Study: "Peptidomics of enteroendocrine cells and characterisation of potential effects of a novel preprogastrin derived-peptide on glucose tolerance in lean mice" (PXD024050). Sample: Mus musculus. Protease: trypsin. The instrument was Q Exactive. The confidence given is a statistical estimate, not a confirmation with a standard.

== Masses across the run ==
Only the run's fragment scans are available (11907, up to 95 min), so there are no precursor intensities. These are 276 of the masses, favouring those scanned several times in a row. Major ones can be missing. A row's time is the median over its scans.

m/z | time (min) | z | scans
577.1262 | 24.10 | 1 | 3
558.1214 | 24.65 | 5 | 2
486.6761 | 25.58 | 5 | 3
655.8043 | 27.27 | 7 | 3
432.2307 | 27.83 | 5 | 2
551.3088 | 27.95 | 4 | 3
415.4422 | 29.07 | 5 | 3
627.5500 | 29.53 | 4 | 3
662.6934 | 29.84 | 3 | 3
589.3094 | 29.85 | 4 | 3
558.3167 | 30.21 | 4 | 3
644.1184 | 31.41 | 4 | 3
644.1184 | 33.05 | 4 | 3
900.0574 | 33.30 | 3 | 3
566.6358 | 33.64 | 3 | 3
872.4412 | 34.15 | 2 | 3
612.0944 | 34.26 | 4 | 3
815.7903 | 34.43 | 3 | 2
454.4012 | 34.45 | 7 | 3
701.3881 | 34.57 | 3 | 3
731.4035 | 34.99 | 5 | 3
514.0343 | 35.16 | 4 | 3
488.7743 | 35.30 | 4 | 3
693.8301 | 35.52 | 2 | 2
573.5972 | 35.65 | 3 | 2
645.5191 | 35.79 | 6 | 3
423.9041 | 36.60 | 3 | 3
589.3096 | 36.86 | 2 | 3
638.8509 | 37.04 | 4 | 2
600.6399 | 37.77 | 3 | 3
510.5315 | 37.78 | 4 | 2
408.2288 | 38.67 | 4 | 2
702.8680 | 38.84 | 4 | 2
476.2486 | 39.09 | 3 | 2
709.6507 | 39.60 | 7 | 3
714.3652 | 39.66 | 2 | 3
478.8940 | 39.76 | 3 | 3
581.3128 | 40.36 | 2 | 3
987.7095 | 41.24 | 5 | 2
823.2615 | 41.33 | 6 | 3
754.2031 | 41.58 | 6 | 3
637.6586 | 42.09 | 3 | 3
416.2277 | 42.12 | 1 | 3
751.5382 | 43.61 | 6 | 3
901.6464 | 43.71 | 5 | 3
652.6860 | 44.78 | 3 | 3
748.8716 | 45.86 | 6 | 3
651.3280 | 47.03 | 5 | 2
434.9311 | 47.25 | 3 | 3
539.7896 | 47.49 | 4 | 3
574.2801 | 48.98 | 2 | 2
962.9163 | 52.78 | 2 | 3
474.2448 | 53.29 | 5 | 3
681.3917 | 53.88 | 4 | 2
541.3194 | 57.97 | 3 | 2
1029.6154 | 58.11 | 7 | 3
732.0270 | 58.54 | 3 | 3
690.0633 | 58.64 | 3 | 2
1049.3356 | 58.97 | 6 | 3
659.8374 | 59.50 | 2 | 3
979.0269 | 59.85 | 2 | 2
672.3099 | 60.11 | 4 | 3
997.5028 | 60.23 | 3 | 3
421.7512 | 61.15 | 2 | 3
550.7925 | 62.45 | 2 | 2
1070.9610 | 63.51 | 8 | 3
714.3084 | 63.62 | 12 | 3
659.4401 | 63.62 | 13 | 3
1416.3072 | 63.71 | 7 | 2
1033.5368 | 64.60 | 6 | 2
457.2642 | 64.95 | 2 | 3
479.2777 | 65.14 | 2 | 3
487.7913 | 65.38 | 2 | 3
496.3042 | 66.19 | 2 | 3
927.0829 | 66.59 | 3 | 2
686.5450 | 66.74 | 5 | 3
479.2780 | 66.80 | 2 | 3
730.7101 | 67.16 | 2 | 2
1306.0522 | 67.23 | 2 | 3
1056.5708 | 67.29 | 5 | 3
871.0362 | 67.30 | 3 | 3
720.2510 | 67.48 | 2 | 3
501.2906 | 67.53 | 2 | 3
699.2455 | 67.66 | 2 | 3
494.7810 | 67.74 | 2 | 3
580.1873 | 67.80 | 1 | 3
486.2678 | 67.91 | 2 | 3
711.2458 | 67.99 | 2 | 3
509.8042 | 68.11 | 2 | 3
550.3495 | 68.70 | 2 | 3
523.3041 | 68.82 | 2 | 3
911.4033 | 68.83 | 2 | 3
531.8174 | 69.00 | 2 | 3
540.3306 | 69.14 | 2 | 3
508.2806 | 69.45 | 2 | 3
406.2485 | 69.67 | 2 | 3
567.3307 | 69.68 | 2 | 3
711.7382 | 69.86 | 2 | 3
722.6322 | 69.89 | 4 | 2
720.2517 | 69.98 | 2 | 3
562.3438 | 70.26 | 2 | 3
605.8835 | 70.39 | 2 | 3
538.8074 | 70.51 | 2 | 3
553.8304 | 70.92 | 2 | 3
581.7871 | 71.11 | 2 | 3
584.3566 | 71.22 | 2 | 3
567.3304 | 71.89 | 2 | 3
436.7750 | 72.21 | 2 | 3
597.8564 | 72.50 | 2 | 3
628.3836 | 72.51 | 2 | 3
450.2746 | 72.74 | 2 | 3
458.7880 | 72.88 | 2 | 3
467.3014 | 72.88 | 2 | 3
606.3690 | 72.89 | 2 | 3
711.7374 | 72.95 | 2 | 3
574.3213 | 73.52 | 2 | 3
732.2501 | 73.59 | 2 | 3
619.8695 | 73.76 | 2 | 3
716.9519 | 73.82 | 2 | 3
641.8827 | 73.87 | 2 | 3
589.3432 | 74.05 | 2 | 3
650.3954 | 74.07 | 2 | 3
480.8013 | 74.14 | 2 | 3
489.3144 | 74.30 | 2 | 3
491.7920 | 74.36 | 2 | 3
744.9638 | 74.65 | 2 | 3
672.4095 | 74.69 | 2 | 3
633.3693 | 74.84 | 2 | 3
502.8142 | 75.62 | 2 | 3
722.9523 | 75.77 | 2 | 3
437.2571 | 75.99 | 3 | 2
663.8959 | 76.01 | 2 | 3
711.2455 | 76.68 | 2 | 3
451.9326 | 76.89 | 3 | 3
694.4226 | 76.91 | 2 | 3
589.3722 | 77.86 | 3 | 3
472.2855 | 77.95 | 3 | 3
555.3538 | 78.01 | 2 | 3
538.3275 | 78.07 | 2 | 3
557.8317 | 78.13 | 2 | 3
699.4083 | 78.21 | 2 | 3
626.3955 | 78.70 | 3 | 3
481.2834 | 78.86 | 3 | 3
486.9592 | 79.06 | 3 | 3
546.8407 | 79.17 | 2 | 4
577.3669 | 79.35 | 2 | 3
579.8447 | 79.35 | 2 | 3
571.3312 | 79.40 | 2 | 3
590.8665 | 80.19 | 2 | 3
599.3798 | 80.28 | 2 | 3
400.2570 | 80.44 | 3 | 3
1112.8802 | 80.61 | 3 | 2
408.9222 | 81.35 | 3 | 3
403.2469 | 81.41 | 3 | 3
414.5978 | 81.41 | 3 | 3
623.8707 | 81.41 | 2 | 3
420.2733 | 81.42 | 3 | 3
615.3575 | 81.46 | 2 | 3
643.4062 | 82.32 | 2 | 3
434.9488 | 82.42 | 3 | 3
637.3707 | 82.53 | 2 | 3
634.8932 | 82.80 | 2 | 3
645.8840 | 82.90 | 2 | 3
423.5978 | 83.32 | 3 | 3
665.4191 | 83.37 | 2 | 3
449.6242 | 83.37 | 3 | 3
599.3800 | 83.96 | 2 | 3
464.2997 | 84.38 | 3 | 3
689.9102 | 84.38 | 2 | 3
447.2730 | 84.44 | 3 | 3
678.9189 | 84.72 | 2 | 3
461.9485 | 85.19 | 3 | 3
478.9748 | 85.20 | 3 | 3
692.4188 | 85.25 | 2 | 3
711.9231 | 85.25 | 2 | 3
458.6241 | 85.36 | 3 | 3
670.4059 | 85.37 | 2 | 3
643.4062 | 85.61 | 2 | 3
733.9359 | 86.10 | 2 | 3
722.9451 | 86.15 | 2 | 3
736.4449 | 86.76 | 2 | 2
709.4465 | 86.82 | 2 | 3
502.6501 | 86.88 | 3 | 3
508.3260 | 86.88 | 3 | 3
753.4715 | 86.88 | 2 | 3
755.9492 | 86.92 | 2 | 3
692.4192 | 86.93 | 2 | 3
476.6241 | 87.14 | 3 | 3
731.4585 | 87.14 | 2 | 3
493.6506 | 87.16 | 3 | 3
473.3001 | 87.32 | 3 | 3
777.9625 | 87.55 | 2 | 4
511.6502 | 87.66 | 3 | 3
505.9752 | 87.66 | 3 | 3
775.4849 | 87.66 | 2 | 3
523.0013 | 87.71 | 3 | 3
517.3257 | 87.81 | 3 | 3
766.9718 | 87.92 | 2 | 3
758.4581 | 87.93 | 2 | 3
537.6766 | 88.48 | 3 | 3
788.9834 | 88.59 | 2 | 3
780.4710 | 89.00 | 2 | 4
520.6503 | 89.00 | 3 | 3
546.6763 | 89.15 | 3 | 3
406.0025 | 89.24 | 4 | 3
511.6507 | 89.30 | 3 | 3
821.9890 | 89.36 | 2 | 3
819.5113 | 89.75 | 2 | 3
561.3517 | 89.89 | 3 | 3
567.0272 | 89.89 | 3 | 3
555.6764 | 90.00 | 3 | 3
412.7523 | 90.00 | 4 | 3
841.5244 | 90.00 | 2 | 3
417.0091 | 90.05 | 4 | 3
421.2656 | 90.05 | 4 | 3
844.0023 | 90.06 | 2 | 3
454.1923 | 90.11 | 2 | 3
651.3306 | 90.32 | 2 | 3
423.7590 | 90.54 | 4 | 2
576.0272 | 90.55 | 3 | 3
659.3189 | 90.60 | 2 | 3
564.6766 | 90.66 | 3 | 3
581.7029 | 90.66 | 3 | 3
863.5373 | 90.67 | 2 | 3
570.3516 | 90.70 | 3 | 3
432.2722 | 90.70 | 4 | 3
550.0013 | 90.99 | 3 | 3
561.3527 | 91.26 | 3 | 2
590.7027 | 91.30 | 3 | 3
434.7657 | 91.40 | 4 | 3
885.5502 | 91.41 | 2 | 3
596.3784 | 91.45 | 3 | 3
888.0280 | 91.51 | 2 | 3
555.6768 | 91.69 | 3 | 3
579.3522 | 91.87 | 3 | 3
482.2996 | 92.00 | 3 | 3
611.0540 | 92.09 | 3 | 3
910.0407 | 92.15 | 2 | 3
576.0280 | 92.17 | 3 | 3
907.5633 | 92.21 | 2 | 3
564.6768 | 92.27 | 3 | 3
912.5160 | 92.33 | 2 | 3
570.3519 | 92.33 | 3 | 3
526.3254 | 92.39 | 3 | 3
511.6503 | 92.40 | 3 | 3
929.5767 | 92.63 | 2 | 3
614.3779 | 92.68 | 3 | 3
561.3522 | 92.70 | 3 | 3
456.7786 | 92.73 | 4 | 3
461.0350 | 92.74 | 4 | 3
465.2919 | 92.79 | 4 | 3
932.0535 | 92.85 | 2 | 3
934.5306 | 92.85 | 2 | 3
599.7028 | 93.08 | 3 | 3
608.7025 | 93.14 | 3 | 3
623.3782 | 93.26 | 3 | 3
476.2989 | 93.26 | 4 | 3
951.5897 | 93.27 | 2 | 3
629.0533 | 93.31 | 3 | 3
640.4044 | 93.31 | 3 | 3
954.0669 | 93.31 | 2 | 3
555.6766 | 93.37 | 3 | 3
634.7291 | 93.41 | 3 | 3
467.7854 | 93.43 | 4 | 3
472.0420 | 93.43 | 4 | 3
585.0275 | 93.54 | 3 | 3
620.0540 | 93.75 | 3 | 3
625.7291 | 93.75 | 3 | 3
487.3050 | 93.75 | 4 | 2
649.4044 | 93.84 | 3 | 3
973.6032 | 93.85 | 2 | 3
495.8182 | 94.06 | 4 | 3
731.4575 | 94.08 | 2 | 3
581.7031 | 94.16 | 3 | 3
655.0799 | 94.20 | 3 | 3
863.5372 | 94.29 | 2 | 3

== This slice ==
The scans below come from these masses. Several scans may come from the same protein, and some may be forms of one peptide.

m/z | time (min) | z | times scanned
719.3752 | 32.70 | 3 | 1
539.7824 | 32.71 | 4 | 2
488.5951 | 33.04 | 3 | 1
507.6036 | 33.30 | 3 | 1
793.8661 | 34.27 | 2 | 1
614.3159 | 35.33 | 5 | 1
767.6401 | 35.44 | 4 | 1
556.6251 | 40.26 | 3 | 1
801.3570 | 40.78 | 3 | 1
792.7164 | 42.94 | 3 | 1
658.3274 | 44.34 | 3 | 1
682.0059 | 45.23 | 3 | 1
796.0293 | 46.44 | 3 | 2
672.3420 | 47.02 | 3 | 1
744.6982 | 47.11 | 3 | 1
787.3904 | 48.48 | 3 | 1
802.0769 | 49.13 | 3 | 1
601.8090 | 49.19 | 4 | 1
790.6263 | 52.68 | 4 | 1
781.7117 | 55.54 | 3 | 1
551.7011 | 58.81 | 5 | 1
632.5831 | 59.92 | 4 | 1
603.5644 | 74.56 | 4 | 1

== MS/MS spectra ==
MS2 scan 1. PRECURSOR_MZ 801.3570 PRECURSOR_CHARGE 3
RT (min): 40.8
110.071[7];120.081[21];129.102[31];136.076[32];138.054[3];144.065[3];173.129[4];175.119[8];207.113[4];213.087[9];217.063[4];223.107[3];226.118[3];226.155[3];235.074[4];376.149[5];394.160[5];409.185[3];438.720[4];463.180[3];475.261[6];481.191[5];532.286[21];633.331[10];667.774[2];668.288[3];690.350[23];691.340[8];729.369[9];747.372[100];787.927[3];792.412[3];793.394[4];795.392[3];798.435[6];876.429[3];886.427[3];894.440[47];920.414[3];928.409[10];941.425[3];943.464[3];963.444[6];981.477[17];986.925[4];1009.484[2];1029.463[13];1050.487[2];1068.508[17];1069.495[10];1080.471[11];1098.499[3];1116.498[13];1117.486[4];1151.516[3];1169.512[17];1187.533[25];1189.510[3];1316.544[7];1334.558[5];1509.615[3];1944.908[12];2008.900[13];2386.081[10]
Assignment: [+42.0106]-TSYSYRQTSAM[+15.9949]SSFGGTGGGSVR - fairly confident, 90%
Source protein: Keratin, type I cytoskeletal 19 (Krt19, P19001) (or a close relative)
Peak annotations:
mz,ion
175.119,y1+
475.261,y5+
532.286,y6+
633.331,y7+
690.350,y8+
747.372,y9+
894.440,y10+
981.477,y11+
1068.508,y12+
2008.900,y20+
144.065,b1+
394.160,b3+
481.191,b4+
928.409,b7+
1029.463,b8+
1116.498,b9+
1187.533,b10+
1334.558,b11+
729.369,y9-H2O+
876.429,y10-H2O+
438.720,y10-H2O++
1050.487,y12-H2O+
1944.908,y20-CH4SO+
213.087,b2-H2O+
376.149,b3-H2O+
463.180,b4-H2O+
1169.512,b10-H2O+
1316.544,b11-H2O+
217.063,int(M[+15.9949]S-H2O)
235.074,int(M[+15.9949]S)
120.081,immonium F
136.076,immonium Y

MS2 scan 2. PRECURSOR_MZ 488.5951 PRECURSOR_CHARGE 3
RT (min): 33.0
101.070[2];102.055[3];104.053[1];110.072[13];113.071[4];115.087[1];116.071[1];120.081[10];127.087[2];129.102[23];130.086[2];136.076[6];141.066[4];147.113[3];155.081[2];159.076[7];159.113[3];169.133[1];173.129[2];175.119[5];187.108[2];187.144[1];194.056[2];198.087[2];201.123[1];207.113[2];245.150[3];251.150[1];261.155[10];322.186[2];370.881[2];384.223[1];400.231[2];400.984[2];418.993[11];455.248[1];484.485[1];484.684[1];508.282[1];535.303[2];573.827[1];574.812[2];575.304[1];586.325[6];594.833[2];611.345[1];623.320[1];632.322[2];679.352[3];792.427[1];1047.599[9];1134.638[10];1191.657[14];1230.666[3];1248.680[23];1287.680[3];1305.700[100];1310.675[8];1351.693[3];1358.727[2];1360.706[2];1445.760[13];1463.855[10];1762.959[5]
Assignment: GTGGGSVRIGSGGVFR - confident, 99%
Source protein: Keratin, type I cytoskeletal 19 (Krt19, P19001) (or a close relative)
Peak annotations:
mz,ion
175.119,y1+
322.186,y2+
535.303,y5+
679.352,y7+
792.427,y8+
1047.599,y10+
1134.638,y11+
1191.657,y12+
1248.680,y13+
1305.700,y14+
159.076,b2+
1230.666,y13-H2O+
1287.680,y14-H2O+
141.066,b2-H2O+
198.087,b3-H2O+
159.113,int(SV-CO)
187.108,int(SV)
400.231,int(GSVR)
120.081,immonium F

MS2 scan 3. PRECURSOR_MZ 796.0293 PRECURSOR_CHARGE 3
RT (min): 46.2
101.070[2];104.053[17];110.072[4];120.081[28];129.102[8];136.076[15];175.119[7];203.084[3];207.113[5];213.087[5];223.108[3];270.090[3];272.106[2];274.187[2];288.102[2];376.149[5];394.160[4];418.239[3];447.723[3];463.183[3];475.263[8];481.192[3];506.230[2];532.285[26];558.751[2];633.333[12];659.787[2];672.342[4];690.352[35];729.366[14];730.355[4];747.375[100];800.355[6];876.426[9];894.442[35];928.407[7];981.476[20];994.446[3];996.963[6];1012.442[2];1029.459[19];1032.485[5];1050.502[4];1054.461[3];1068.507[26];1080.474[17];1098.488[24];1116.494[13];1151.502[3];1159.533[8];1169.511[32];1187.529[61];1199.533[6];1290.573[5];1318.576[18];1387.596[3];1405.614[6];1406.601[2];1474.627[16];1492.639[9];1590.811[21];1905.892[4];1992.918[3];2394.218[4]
Relative to scan 1, this peptide measures about 15.98 Da lighter. Recurring here: scan 1's y5+, y6+, y7+, y8+, y9+, y10+, y11+ and y12+. Moved by the same mass: that scan's b11+ to 1318.576, y20+ to 1992.918.
Assignment: [+42.0106]-TSYSYRQTSAMSSFGGTGGGSVR - confident, 99%
Source protein: Keratin, type I cytoskeletal 19 (Krt19, P19001) (or a close relative)
Peak annotations:
mz,ion
175.119,y1+
274.187,y2+
418.239,y4+
475.263,y5+
532.285,y6+
633.333,y7+
690.352,y8+
747.375,y9+
894.442,y10+
447.723,y10++
981.476,y11+
1068.507,y12+
1199.533,y13+
1905.892,y19+
1992.918,y20+
996.963,y20++
394.160,b3+
481.192,b4+
800.355,b6+
928.407,b7+
1029.459,b8+
1116.494,b9+
558.751,b9++
1187.529,b10+
1318.576,b11+
659.787,b11++
1405.614,b12+
1492.639,b13+
672.342,y8-H2O+
729.366,y9-H2O+
730.355,y9-NH3+
876.426,y10-H2O+
1050.502,y12-H2O+
213.087,b2-H2O+
376.149,b3-H2O+
463.183,b4-H2O+
1012.442,b8-NH3+
506.230,b8-H2O++
1098.488,b9-H2O+
1169.511,b10-H2O+
1387.596,b12-H2O+
1474.627,b13-H2O+
1159.533,a10+
1290.573,a11+
203.084,int(AM)
101.070,immonium Q
104.053,immonium M
120.081,immonium F
136.076,immonium Y

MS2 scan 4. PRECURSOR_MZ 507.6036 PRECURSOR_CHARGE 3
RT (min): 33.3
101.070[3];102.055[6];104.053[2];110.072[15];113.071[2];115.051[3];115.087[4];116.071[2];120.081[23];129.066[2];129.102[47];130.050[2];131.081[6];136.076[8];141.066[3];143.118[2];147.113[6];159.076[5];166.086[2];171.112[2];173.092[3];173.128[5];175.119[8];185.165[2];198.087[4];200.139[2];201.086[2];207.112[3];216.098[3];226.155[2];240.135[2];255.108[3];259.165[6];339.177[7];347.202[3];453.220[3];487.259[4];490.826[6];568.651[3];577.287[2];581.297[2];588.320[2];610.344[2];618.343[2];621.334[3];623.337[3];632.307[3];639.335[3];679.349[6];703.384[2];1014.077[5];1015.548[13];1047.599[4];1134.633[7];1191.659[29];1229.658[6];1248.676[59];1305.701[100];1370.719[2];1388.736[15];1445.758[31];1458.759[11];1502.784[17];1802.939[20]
Against scan 2, the neutral mass is about 57.03 Da heavier. Recurring here: scan 2's y1+, y7+, y10+, y11+, y12+, y13+ and y14+. Moved by the same mass: that scan's b2+ to 216.098 (b3+ here).
Assignment: GGTGGGSVRIGSGGVFR - confident, 99%
Source protein: Keratin, type I cytoskeletal 19 (Krt19, P19001) (or a close relative)
Peak annotations:
mz,ion
175.119,y1+
679.349,y7+
1047.599,y10+
1134.633,y11+
1191.659,y12+
1248.676,y13+
1305.701,y14+
115.051,b2+
216.098,b3+
1388.736,y15-H2O+
1445.758,y16-H2O+
198.087,b3-H2O+
255.108,b4-H2O+
131.081,int(GT-CO)
141.066,int(GT-H2O)
143.118,int(IG-CO)
159.076,int(GT)
171.112,int(IG)
120.081,immonium F

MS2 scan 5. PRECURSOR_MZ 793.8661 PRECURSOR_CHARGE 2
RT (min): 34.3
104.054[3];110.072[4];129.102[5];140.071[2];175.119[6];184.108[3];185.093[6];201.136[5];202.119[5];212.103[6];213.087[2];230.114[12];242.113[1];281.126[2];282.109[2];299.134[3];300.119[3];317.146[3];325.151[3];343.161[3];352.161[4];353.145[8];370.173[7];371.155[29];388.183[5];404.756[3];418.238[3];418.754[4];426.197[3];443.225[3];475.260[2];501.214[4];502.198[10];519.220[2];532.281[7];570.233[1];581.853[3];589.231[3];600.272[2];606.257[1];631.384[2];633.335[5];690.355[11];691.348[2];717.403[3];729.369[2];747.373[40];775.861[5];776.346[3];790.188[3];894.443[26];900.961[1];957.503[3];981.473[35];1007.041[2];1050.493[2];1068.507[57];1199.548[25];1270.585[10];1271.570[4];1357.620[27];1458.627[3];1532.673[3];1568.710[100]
Against scan 3, the neutral mass is about 799.35 Da lighter. The peaks in common include scan 3's y6+, y7+, y8+, y9+, y10+, y11+, y12+ and y13+. Shifted by that mass: scan 3's b8+ to 230.114 (b2+ here), b9+ to 317.146 (b3+ here), b10+ to 388.183 (b4+ here), b11+ to 519.220 (b5+ here), b12+ to 606.257 (b6+ here).
Assignment: QTSAMSSFGGTGGGSVR - confident, 99%
Source protein: Keratin, type I cytoskeletal 19 (Krt19, P19001) (or a close relative)
Peak annotations:
mz,ion
175.119,y1+
418.238,y4+
475.260,y5+
532.281,y6+
633.335,y7+
690.355,y8+
747.373,y9+
894.443,y10+
981.473,y11+
1068.507,y12+
1199.548,y13+
600.272,y13++
1270.585,y14+
1357.620,y15+
230.114,b2+
317.146,b3+
388.183,b4+
519.220,b5+
606.257,b6+
729.369,y9-H2O+
1050.493,y12-H2O+
212.103,b2-H2O+
213.087,b2-NH3+
299.134,b3-H2O+
300.119,b3-NH3+
370.173,b4-H2O+
371.155,b4-NH3+
501.214,b5-H2O+
502.198,b5-NH3+
589.231,b6-NH3+
202.119,a2+
104.054,immonium M

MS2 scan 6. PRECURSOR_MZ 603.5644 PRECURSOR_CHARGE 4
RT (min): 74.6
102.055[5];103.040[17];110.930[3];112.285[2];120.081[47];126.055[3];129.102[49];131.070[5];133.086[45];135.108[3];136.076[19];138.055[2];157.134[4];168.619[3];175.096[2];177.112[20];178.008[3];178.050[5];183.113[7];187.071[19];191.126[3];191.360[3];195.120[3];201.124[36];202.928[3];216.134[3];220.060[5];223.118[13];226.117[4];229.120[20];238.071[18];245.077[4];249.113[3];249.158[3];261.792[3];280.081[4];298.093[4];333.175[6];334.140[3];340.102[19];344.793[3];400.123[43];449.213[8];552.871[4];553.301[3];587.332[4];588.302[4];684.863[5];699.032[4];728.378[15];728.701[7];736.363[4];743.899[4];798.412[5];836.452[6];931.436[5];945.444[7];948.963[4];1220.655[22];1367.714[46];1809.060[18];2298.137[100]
Assignment: IDASKSVDEVFGEVVKIFDKEG - fairly confident, 90%
Source protein: UMP-CMP kinase (Cmpk1, Q9DBP5)
Peak annotations:
mz,ion
333.175,y3+
836.452,y7+
1220.655,y11+
1367.714,y12+
798.412,y14++
728.378,y20+++
2298.137,y21+
229.120,b2+
945.444,b9+
187.071,y2-H2O+
201.124,a2+
216.134,int(SK)
245.077,int(DE)
334.140,int(FGE)
102.055,immonium E
120.081,immonium F

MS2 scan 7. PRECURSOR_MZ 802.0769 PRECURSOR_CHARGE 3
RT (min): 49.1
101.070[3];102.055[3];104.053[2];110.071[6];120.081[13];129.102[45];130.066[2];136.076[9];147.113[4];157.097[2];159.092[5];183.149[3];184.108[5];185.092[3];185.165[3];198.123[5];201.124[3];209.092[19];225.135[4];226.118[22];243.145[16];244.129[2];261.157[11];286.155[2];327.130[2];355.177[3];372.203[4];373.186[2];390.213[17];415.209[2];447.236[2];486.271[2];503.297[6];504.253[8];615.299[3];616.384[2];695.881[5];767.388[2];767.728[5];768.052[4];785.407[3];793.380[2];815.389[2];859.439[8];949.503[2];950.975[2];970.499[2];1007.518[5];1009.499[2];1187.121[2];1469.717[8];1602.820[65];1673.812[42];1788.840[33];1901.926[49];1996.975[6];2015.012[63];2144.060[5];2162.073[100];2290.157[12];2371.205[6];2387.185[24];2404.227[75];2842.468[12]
Assignment: NKFLIDGFPRNQDNLQGWNK - confident, 99%
Source protein: UMP-CMP kinase (Cmpk1, Q9DBP5)
Peak annotations:
mz,ion
147.113,y1+
261.157,y2+
447.236,y3+
504.253,y4+
859.439,y7+
1469.717,y12+
1673.812,y14+
1788.840,y15+
1901.926,y16+
2015.012,y17+
2162.073,y18+
2290.157,y19+
243.145,b2+
390.213,b3+
503.297,b4+
616.384,b5+
950.975,b16++
2144.060,b18+
129.102,y1-H2O+
244.129,y2-NH3+
1996.975,y17-H2O+
225.135,b2-H2O+
226.118,b2-NH3+
372.203,b3-H2O+
373.186,b3-NH3+
486.271,b4-NH3+
970.499,b17-H2O++
2404.227,precursor+
101.070,immonium Q
120.081,immonium F
159.092,immonium W

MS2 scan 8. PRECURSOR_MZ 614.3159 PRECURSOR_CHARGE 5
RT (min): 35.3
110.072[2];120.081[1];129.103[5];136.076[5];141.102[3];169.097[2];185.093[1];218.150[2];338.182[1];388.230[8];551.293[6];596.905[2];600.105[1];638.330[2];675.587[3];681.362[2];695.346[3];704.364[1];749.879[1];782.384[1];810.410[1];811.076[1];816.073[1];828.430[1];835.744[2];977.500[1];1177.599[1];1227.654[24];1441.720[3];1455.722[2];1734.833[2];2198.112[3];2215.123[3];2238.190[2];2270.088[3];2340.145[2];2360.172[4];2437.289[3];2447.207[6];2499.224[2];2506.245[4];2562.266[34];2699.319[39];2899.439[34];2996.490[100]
Assignment: APSIHGGSGGR[+14.0157]GVSVSSTRFVTSSSGSYGGVR - doubtful, 20%; or APSIHGGSGGRGVSVSSTR[+14.0157]FVTSSSGSYGGVR - doubtful, 10%
The site of the modification is ambiguous.
Source protein: Keratin, type I cytoskeletal 19 (Krt19, P19001) (or a close relative), if the peptide is right
Peak annotations under the best match:
mz,ion
388.230,y4+
551.293,y5+
638.330,y6+
695.346,y7+
782.384,y8+
1734.833,y17+
835.744,y26+++
2562.266,y27+
2699.319,y28+
2899.439,y30+
2996.490,y31+
600.105,y31^5
169.097,b2+
1441.720,y14-H2O+
2499.224,b27-H2O+
141.102,a2+
185.093,int(PS)
338.182,int(SIH)
110.072,immonium H
120.081,immonium F
136.076,immonium Y

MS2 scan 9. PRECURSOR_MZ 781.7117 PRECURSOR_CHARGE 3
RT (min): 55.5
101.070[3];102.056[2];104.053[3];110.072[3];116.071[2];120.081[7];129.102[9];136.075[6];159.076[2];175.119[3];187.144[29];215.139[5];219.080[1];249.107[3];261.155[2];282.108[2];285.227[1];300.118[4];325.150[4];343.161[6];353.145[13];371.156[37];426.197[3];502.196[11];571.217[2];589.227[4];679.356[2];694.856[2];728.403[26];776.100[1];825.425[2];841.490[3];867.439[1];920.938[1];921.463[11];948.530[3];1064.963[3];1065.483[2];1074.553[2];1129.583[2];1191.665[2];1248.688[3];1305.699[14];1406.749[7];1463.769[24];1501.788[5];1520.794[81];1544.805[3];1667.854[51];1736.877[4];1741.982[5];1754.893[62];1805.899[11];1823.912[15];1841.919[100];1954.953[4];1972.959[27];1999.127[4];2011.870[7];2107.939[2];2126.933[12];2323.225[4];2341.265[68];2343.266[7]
Against scan 4, this peptide measures about 822.32 Da heavier. Recurring here: scan 4's y1+, y7+, y12+, y13+ and y14+.
Assignment: [-17.0265]-QTSAMSSFGGTGGGSVRIGSGGVFR - confident, 99%
Source protein: Keratin, type I cytoskeletal 19 (Krt19, P19001) (or a close relative)
Peak annotations:
mz,ion
175.119,y1+
679.356,y7+
948.530,y9+
1191.665,y12+
1248.688,y13+
1305.699,y14+
1406.749,y15+
1463.769,y16+
1520.794,y17+
1667.854,y18+
1754.893,y19+
1841.919,y20+
921.463,y20++
1972.959,y21+
300.118,b3+
371.156,b4+
502.196,b5+
589.227,b6+
825.425,y18-H2O++
1736.877,y19-H2O+
1823.912,y20-H2O+
1954.953,y21-H2O+
282.108,b3-H2O+
353.145,b4-H2O+
571.217,b6-H2O+
343.161,a4+
159.076,int(SA)
219.080,int(MS)
101.070,immonium Q
104.053,immonium M
120.081,immonium F

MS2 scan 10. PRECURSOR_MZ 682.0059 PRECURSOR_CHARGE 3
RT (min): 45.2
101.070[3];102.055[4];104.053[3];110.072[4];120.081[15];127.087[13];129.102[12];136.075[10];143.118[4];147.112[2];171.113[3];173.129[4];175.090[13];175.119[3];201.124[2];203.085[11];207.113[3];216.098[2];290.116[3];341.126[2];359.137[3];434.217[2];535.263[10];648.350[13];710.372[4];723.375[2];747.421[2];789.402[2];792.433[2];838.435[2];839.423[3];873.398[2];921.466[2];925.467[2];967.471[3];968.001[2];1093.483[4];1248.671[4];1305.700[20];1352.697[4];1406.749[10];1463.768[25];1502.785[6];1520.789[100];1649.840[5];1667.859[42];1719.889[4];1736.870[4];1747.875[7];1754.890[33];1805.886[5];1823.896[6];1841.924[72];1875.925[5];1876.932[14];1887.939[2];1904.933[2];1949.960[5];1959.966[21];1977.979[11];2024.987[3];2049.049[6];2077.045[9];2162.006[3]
Against scan 4, the neutral mass is about 523.21 Da heavier. Shared peaks include scan 4's y1+, y13+ and y14+.
Assignment: AMSSFGGTGGGSVRIGSGGVFR - fairly confident, 90%
Source protein: Keratin, type I cytoskeletal 19 (Krt19, P19001) (or a close relative)
Peak annotations:
mz,ion
175.119,y1+
792.433,y8+
1248.671,y13+
1305.700,y14+
1406.749,y15+
1463.768,y16+
1520.789,y17+
1667.859,y18+
1754.890,y19+
1841.924,y20+
921.466,y20++
203.085,b2+
290.116,b3+
1502.785,y17-H2O+
1649.840,y18-H2O+
1736.870,y19-H2O+
359.137,b4-H2O+
175.090,a2+
143.118,int(IG-CO)
171.113,int(IG)
216.098,int(GGT)
104.053,immonium M
120.081,immonium F

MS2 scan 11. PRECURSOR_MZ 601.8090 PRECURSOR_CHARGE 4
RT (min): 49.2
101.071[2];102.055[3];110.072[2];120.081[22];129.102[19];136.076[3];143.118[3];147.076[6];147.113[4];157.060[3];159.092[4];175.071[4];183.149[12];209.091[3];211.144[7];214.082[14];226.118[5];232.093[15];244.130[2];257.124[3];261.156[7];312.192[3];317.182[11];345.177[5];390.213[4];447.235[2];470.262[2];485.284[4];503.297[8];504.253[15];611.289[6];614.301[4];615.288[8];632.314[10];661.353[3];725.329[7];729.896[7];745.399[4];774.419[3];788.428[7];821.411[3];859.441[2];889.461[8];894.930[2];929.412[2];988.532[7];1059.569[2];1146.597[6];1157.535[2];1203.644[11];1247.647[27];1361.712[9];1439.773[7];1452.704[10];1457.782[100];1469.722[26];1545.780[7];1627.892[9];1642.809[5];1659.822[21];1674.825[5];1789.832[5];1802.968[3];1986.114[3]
The same neutral mass as scan 7, in a different charge state and at about the same time. Shared peaks include that scan's b3+, b4+, y1+, y2+, y3+, y4+, y7+ and y12+.
Assignment: NKFLIDGFPRNQDNLQGWNK - confident, 99%
Source protein: UMP-CMP kinase (Cmpk1, Q9DBP5)
Peak annotations:
mz,ion
147.113,y1+
261.156,y2+
447.235,y3+
504.253,y4+
632.314,y5+
745.399,y6+
859.441,y7+
1469.722,y12+
894.930,y15++
390.213,b3+
503.297,b4+
788.428,b7+
1545.780,b13+
1659.822,b14+
129.102,y1-H2O+
244.130,y2-NH3+
615.288,y5-NH3+
1452.704,y12-NH3+
226.118,b2-NH3+
485.284,b4-H2O+
1642.809,b14-NH3+
821.411,b14-H2O++
611.289,int(PRNQD)
725.329,int(PRNQDN)
101.071,immonium Q
120.081,immonium F
159.092,immonium W

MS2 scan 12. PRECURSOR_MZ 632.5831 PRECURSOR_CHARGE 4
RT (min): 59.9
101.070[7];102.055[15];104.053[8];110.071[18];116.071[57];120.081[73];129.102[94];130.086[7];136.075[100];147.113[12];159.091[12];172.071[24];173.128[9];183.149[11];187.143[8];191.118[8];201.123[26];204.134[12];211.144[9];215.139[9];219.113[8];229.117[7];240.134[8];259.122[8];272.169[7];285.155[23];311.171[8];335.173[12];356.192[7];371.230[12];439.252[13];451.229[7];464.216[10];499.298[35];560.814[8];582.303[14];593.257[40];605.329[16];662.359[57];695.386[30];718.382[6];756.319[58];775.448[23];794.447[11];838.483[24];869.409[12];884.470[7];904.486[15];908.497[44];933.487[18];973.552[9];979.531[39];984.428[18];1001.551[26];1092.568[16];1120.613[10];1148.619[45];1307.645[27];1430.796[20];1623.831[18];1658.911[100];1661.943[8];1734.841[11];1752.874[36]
Assignment: RIQTYLESTKPIIDLYEEMGK - confident, 99%
Source protein: UMP-CMP kinase (Cmpk1, Q9DBP5)
Peak annotations:
mz,ion
147.113,y1+
204.134,y2+
335.173,y3+
464.216,y4+
593.257,y5+
756.319,y6+
869.409,y7+
984.428,y8+
1307.645,y11+
718.382,y12++
1623.831,y14+
1752.874,y15+
933.487,y16++
499.298,b4+
662.359,b5+
775.448,b6+
904.486,b7+
1092.568,b9+
1430.796,b12+
1658.911,b14+
129.102,y1-H2O+
130.086,y1-NH3+
1734.841,y15-H2O+
191.118,b3-NH3++
183.149,int(PI-CO)
201.123,int(ID-CO)
211.144,int(PI)
229.117,int(ID)
439.252,int(PIID)
101.070,immonium Q
102.055,immonium E
104.053,immonium M
136.075,immonium Y

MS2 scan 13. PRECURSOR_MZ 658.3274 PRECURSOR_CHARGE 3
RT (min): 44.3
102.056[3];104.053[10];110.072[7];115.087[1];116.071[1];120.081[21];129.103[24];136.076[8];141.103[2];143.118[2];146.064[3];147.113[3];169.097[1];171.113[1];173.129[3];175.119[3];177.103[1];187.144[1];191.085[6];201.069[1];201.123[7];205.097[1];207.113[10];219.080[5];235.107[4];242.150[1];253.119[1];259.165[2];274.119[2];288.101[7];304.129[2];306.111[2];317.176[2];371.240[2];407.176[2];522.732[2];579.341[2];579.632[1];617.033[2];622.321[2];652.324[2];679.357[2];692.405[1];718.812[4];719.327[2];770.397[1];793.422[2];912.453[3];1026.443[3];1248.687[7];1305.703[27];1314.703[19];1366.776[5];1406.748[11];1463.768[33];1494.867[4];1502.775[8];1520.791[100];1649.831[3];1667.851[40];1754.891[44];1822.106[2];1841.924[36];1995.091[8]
Relative to scan 10, the neutral mass is about 71.04 Da lighter. Shared peaks include scan 10's y13+, y14+, y15+, y16+, y17+, y18+, y19+ and y20+. Moved by the same mass: that scan's b3+ to 219.080 (b2+ here).
Assignment: MSSFGGTGGGSVRIGSGGVFR - confident, 99%
Source protein: Keratin, type I cytoskeletal 19 (Krt19, P19001) (or a close relative)
Peak annotations:
mz,ion
175.119,y1+
679.357,y7+
1248.687,y13+
1305.703,y14+
1406.748,y15+
1463.768,y16+
1520.791,y17+
1667.851,y18+
1754.891,y19+
1841.924,y20+
219.080,b2+
306.111,b3+
1502.775,y17-H2O+
912.453,y20-H2O++
201.069,b2-H2O+
288.101,b3-H2O+
191.085,a2+
652.324,precursor-H2O+++
143.118,int(IG-CO)
171.113,int(IG)
177.103,int(FG-CO)
205.097,int(FG)
207.113,int(SF-CO)
235.107,int(SF)
104.053,immonium M
120.081,immonium F

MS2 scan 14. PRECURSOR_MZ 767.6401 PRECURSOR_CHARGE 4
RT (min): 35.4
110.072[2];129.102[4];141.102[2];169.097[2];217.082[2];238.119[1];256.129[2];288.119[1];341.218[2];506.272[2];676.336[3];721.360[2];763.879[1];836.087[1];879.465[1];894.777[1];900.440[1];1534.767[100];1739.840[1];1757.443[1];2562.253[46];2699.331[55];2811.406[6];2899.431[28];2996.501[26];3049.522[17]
Assignment: unknown

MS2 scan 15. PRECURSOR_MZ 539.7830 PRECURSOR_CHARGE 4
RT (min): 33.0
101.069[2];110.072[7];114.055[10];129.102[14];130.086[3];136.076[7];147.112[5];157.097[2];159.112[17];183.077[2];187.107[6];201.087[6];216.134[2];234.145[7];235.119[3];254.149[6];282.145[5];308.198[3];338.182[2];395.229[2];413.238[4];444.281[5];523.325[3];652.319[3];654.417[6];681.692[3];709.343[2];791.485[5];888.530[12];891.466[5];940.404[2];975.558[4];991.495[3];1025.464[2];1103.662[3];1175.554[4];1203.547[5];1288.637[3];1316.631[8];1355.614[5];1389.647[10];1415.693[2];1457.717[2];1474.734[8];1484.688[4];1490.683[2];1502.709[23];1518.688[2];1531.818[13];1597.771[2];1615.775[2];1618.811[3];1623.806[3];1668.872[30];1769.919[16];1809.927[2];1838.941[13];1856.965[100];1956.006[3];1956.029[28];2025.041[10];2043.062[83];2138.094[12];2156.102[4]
Assignment: [+42.0106]-ASVSTHGNQEKSPHLPPLSK - confident, 99%
Source protein: OCIA domain-containing protein 2 (Ociad2, Q9D8W7)
Peak annotations:
mz,ion
147.112,y1+
234.145,y2+
444.281,y4+
654.417,y6+
791.485,y7+
888.530,y8+
975.558,y9+
1103.662,y10+
1531.818,y14+
1668.872,y15+
1769.919,y16+
1856.965,y17+
1956.029,y18+
2043.062,y19+
681.692,y19+++
114.055,b1+
201.087,b2+
1502.709,b14+
1615.775,b15+
129.102,y1-H2O+
130.086,y1-NH3+
216.134,y2-H2O+
523.325,y5-H2O+
1838.941,y17-H2O+
2025.041,y19-H2O+
183.077,b2-H2O+
282.145,b3-H2O+
1484.688,b14-H2O+
1597.771,b15-H2O+
2156.102,precursor+
159.112,int(SV-CO)
187.107,int(SV)
235.119,int(PH)
308.198,int(LPP)
395.229,int(PPLS)
101.069,immonium Q
110.072,immonium H

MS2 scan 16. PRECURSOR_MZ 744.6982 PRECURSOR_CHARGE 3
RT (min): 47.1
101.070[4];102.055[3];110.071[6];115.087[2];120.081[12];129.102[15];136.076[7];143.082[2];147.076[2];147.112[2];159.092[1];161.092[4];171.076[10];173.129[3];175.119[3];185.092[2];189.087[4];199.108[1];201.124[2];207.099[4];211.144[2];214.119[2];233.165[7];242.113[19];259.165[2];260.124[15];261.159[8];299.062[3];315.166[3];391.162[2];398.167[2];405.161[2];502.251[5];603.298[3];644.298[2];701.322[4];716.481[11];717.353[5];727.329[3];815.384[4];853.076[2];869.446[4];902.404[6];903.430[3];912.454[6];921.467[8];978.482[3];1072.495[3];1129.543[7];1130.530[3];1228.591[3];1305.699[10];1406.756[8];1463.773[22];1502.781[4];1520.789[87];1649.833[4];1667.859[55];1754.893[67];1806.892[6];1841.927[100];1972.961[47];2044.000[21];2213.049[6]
Compared with scan 10, this peptide measures about 188.08 Da heavier. The peaks in common include that scan's y14+, y15+, y16+, y17+, y18+, y19+, y20+ and y20++. Shifted by that mass: that scan's b2+ to 391.162 (b4+ here).
Assignment: TSAMSSFGGTGGGSVRIGSGGVFR - fairly confident, 90%
Source protein: Keratin, type I cytoskeletal 19 (Krt19, P19001) (or a close relative)
Peak annotations:
mz,ion
175.119,y1+
1305.699,y14+
1406.756,y15+
1463.773,y16+
1520.789,y17+
1667.859,y18+
1754.893,y19+
1841.927,y20+
921.467,y20++
1972.961,y21+
2044.000,y22+
189.087,b2+
260.124,b3+
391.162,b4+
1502.781,y17-H2O+
869.446,y19-NH3++
912.454,y20-H2O++
978.482,y21-NH3++
171.076,b2-H2O+
242.113,b3-H2O+
161.092,a2+
214.119,int(GGV)
315.166,int(IGSG)
120.081,immonium F

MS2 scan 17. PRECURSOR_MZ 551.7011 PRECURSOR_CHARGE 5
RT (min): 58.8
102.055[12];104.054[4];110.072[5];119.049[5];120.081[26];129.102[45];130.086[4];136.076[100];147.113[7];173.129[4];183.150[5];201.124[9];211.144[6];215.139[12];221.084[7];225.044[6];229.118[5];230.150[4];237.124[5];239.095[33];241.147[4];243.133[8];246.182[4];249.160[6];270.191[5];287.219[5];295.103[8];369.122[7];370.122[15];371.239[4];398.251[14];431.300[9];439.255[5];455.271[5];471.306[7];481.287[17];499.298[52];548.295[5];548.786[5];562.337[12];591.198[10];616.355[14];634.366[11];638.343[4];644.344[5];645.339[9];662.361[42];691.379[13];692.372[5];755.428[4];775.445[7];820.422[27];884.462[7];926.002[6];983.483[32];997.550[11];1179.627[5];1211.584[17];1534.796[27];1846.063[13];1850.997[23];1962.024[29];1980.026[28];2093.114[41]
Against scan 12, this peptide measures about 227.17 Da heavier. The peaks in common include that scan's b4+, b5+, b6+ and y1+. Moved by the same mass: that scan's y2+ to 431.300 (y4+ here), y3+ to 562.337 (y5+ here), y4+ to 691.379 (y6+ here), y5+ to 820.422 (y7+ here), y6+ to 983.483 (y8+ here).
Assignment: RIQTYLESTKPIIDLYEEMGKVK - confident, 99%
Source protein: UMP-CMP kinase (Cmpk1, Q9DBP5)
Peak annotations:
mz,ion
147.113,y1+
246.182,y2+
431.300,y4+
562.337,y5+
691.379,y6+
820.422,y7+
983.483,y8+
548.786,y9++
1211.584,y10+
1534.796,y13+
1850.997,y16+
926.002,y16++
1980.026,y17+
2093.114,y18+
270.191,b2+
398.251,b3+
499.298,b4+
662.361,b5+
775.445,b6+
129.102,y1-H2O+
130.086,y1-NH3+
1962.024,y17-H2O+
481.287,b4-H2O+
241.147,b4-H2O++
644.344,b5-H2O+
645.339,b5-NH3+
471.306,a4+
634.366,a5+
548.295,precursor-NH3^5
183.150,int(PI-CO)
201.124,int(ID-CO)
211.144,int(PI)
215.139,int(LE-CO)
229.118,int(ID)
230.150,int(TK)
243.133,int(LE)
439.255,int(PIID)
102.055,immonium E
104.054,immonium M
136.076,immonium Y

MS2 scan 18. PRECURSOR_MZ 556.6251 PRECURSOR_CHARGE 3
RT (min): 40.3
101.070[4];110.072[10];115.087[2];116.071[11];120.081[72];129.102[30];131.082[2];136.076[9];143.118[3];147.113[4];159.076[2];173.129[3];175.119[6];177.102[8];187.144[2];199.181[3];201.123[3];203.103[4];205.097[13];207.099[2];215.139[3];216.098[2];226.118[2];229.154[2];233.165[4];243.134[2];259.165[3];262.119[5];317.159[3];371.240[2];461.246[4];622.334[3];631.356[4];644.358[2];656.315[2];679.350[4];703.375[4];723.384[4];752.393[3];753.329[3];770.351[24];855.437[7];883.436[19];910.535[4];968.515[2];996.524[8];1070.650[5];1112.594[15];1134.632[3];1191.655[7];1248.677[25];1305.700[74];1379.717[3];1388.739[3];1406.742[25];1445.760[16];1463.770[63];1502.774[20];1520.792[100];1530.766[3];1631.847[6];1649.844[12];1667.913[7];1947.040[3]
Compared with scan 4, the neutral mass is about 147.06 Da heavier. The peaks in common include scan 4's y1+, y7+, y11+, y12+, y13+ and y14+. Shifted by that mass: scan 4's b2+ to 262.119 (b3+ here).
Assignment: FGGTGGGSVRIGSGGVFR - confident, 99%
Source protein: Keratin, type I cytoskeletal 19 (Krt19, P19001) (or a close relative)
Peak annotations:
mz,ion
175.119,y1+
622.334,y6+
679.350,y7+
1134.632,y11+
1191.655,y12+
1248.677,y13+
1305.700,y14+
1406.742,y15+
1463.770,y16+
1520.792,y17+
205.097,b2+
262.119,b3+
461.246,y4-NH3+
1388.739,y15-H2O+
1445.760,y16-H2O+
723.384,y16-H2O++
1502.774,y17-H2O+
752.393,y17-NH3++
177.102,a2+
131.082,int(GT-CO)
159.076,int(GT)
216.098,int(GGT)
120.081,immonium F

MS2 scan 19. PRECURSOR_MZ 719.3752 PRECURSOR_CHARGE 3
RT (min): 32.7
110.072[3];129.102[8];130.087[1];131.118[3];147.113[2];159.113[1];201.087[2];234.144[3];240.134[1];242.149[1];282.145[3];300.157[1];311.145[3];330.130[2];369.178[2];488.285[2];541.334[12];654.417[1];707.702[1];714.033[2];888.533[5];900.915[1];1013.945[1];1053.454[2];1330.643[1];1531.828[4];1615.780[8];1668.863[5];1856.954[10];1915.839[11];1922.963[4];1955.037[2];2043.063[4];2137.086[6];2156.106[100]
The same neutral mass as scan 15, in a different charge state and at about the same time. Shared peaks include scan 15's y1+, y2+, y6+, y8+, y14+, y15+, y17+ and y19+.
Assignment: [+42.0106]-ASVSTHGNQEKSPHLPPLSK - confident, 99%
Source protein: OCIA domain-containing protein 2 (Ociad2, Q9D8W7)
Peak annotations:
mz,ion
147.113,y1+
234.144,y2+
541.334,y5+
654.417,y6+
888.533,y8+
488.285,y9++
1531.828,y14+
1668.863,y15+
1856.954,y17+
2043.063,y19+
201.087,b2+
300.157,b3+
1053.454,b10+
1615.780,b15+
1922.963,b18+
129.102,y1-H2O+
130.087,y1-NH3+
282.145,b3-H2O+
369.178,b4-H2O+
2156.106,precursor+
110.072,immonium H

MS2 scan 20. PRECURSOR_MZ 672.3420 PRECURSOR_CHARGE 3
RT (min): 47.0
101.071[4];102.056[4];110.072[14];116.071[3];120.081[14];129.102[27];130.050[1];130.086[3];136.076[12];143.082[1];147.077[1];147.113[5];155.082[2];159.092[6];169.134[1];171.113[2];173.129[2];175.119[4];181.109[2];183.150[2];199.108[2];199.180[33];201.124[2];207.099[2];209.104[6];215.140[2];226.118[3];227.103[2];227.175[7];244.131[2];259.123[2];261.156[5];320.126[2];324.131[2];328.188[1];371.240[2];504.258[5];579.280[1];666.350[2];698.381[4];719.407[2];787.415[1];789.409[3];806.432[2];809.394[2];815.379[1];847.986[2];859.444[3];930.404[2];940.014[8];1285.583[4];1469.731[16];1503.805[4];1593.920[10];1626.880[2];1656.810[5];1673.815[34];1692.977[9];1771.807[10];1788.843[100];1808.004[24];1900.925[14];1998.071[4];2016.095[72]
Compared with scan 11, the neutral mass is about 389.20 Da lighter. Shared peaks include scan 11's y1+, y2+, y4+, y7+ and y12+.
Assignment: LIDGFPRNQDNLQGWNK - fairly confident, 90%
Source protein: UMP-CMP kinase (Cmpk1, Q9DBP5)
Peak annotations:
mz,ion
147.113,y1+
261.156,y2+
504.258,y4+
859.444,y7+
1469.731,y12+
1673.815,y14+
1788.843,y15+
227.175,b2+
129.102,y1-H2O+
130.086,y1-NH3+
244.131,y2-NH3+
1771.807,y15-NH3+
199.180,a2+
320.126,int(DGF)
101.071,immonium Q
120.081,immonium F
159.092,immonium W

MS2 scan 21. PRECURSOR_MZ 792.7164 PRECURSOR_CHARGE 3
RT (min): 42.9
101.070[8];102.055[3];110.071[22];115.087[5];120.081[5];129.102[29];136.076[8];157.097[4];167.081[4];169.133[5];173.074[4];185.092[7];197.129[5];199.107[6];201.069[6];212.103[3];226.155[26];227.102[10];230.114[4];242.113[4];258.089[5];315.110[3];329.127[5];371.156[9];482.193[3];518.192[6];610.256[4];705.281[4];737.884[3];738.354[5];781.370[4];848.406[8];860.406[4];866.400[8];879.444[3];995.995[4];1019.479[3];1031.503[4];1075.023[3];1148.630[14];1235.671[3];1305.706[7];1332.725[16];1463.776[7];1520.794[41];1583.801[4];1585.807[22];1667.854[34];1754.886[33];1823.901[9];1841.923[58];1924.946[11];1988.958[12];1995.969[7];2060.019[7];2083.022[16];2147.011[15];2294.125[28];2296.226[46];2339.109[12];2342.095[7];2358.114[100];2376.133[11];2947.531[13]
Compared with scan 9, the neutral mass is about 33.01 Da heavier. The peaks in common include scan 9's y14+, y16+, y17+, y18+, y19+ and y20+.
Assignment: QTSAM[+15.9949]SSFGGTGGGSVRIGSGGVFR - fairly confident, 90%
Source protein: Keratin, type I cytoskeletal 19 (Krt19, P19001) (or a close relative)
Peak annotations:
mz,ion
1305.706,y14+
1463.776,y16+
1520.794,y17+
1667.854,y18+
1754.886,y19+
1841.923,y20+
1988.958,y21+
2060.019,y22+
2147.011,y23+
230.114,b2+
1823.901,y20-H2O+
2083.022,y23-CH4SO+
212.103,b2-H2O+
371.156,b4-NH3+
518.192,b5-NH3+
1019.479,b23-NH3++
101.070,a1+
2376.133,precursor+
120.081,immonium F

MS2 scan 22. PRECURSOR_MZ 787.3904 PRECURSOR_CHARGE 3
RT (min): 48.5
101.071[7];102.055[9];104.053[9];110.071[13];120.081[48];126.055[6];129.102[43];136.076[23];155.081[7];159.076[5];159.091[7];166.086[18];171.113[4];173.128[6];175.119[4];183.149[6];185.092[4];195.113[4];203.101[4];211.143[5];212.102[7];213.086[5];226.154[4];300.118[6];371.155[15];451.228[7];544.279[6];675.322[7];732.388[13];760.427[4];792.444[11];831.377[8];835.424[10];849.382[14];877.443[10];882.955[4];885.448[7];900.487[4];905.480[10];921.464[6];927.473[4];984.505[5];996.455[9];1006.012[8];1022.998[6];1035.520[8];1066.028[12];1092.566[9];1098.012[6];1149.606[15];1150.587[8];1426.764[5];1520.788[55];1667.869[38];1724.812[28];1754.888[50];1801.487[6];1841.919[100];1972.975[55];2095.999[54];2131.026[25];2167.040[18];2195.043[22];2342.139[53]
Relative to scan 21, this peptide measures about 15.98 Da lighter. The peaks in common include scan 21's y17+, y18+, y19+ and y20+. Moved by the same mass: scan 21's y21+ to 1972.975, y23+ to 2131.026.
Assignment: QTSAMSSFGGTGGGSVRIGSGGVFR - fairly confident, 90%
Source protein: Keratin, type I cytoskeletal 19 (Krt19, P19001) (or a close relative)
Peak annotations:
mz,ion
175.119,y1+
792.444,y8+
732.388,y16++
1520.788,y17+
1667.869,y18+
1754.888,y19+
1841.919,y20+
921.464,y20++
1972.975,y21+
2131.026,y23+
1066.028,y23++
212.102,b2-H2O+
213.086,b2-NH3+
300.118,b3-NH3+
371.155,b4-NH3+
101.071,a1+
159.076,int(SA)
171.113,int(IG)
104.053,immonium M
120.081,immonium F

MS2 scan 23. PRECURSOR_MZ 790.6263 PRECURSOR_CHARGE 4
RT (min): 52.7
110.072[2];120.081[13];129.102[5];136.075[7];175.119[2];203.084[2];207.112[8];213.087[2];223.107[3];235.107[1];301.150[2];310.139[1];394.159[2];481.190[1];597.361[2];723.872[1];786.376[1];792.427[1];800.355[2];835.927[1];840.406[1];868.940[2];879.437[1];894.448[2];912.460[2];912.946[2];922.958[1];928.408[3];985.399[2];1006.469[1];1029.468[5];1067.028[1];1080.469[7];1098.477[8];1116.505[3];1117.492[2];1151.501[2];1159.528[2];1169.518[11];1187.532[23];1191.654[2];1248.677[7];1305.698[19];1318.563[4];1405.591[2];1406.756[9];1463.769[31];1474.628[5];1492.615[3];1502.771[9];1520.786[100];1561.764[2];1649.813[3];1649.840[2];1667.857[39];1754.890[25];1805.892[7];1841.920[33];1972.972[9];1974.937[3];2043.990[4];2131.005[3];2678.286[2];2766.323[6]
Against scan 3, this peptide measures about 773.41 Da heavier. The peaks in common include scan 3's b7+, b8+, b9+, b10+, b11+, b12+, b13+ and y1+. Shifted by that mass: scan 3's y4+ to 1191.654 (y12+ here), y5+ to 1248.677 (y13+ here), y6+ to 1305.698 (y14+ here), y7+ to 1406.756 (y15+ here), y8+ to 1463.769 (y16+ here).
Assignment: [+42.0106]-TSYSYRQTSAMSSFGGTGGGSVRIGSGGVFR - confident, 99%
Source protein: Keratin, type I cytoskeletal 19 (Krt19, P19001) (or a close relative)
Peak annotations:
mz,ion
175.119,y1+
792.427,y8+
1191.654,y12+
1248.677,y13+
1305.698,y14+
1406.756,y15+
1463.769,y16+
1520.786,y17+
1667.857,y18+
1754.890,y19+
1841.920,y20+
1972.972,y21+
2043.990,y22+
2131.005,y23+
2766.323,y28+
394.159,b3+
481.190,b4+
800.355,b6+
928.408,b7+
1029.468,b8+
1116.505,b9+
1187.532,b10+
1318.563,b11+
1405.591,b12+
1492.615,b13+
723.872,y16-NH3++
1502.771,y17-H2O+
1649.840,y18-H2O+
868.940,y19-H2O++
912.460,y20-H2O++
912.946,y20-NH3++
213.087,b2-H2O+
1098.477,b9-H2O+
1169.518,b10-H2O+
1474.628,b13-H2O+
1159.528,a10+
786.376,precursor-NH3++++
203.084,int(AM)
207.112,int(SF-CO)
235.107,int(SF)
301.150,int(GGSV)
120.081,immonium F
136.075,immonium Y

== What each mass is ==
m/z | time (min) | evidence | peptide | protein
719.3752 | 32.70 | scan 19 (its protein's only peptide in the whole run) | [+42.0106]-ASVSTHGNQEKSPHLPPLSK | Ociad2 (rests on one peptide)
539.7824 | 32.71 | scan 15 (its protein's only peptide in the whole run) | [+42.0106]-ASVSTHGNQEKSPHLPPLSK | Ociad2 (rests on one peptide)
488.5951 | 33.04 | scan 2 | GTGGGSVRIGSGGVFR | Krt19 (or a close relative)
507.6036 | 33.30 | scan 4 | GGTGGGSVRIGSGGVFR | Krt19 (or a close relative)
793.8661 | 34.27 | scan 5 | QTSAMSSFGGTGGGSVR | Krt19 (or a close relative)
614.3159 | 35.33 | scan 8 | APSIHGGSGGR[+14.0157]GVSVSSTRFVTSSSGSYGGVR (only a guess) | Krt19 (or a close relative), if the peptide is right
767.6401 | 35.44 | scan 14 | unknown | -
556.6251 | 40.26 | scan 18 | FGGTGGGSVRIGSGGVFR | Krt19 (or a close relative)
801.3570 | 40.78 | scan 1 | [+42.0106]-TSYSYRQTSAM[+15.9949]SSFGGTGGGSVR | Krt19 (or a close relative)
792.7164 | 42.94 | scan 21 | QTSAM[+15.9949]SSFGGTGGGSVRIGSGGVFR | Krt19 (or a close relative)
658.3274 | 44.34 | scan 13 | MSSFGGTGGGSVRIGSGGVFR | Krt19 (or a close relative)
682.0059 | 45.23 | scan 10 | AMSSFGGTGGGSVRIGSGGVFR | Krt19 (or a close relative)
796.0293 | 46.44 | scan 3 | [+42.0106]-TSYSYRQTSAMSSFGGTGGGSVR | Krt19 (or a close relative)
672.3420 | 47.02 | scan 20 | LIDGFPRNQDNLQGWNK | Cmpk1
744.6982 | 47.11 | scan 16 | TSAMSSFGGTGGGSVRIGSGGVFR | Krt19 (or a close relative)
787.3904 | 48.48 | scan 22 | QTSAMSSFGGTGGGSVRIGSGGVFR | Krt19 (or a close relative)
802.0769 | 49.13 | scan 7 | NKFLIDGFPRNQDNLQGWNK | Cmpk1
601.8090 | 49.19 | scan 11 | NKFLIDGFPRNQDNLQGWNK | Cmpk1
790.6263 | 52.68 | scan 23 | [+42.0106]-TSYSYRQTSAMSSFGGTGGGSVRIGSGGVFR | Krt19 (or a close relative)
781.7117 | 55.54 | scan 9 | [-17.0265]-QTSAMSSFGGTGGGSVRIGSGGVFR | Krt19 (or a close relative)
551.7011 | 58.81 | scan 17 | RIQTYLESTKPIIDLYEEMGKVK | Cmpk1
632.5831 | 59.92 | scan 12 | RIQTYLESTKPIIDLYEEMGK | Cmpk1
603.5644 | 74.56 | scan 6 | IDASKSVDEVFGEVVKIFDKEG | Cmpk1

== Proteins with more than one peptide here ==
- Scans 1, 2, 3, 4, 5, 9, 10, 13, 16, 18, 21, 22 and 23: 10 peptides of Keratin, type I cytoskeletal 19 (Krt19, P19001). These scans cover residues 2-32 of its 403 residues. Scan 8 may belong here too.
- Scans 6, 7, 11, 12, 17 and 20: 5 peptides of UMP-CMP kinase (Cmpk1, Q9DBP5). These scans cover residues 87-106, 151-173 and 175-196 of its 196 residues.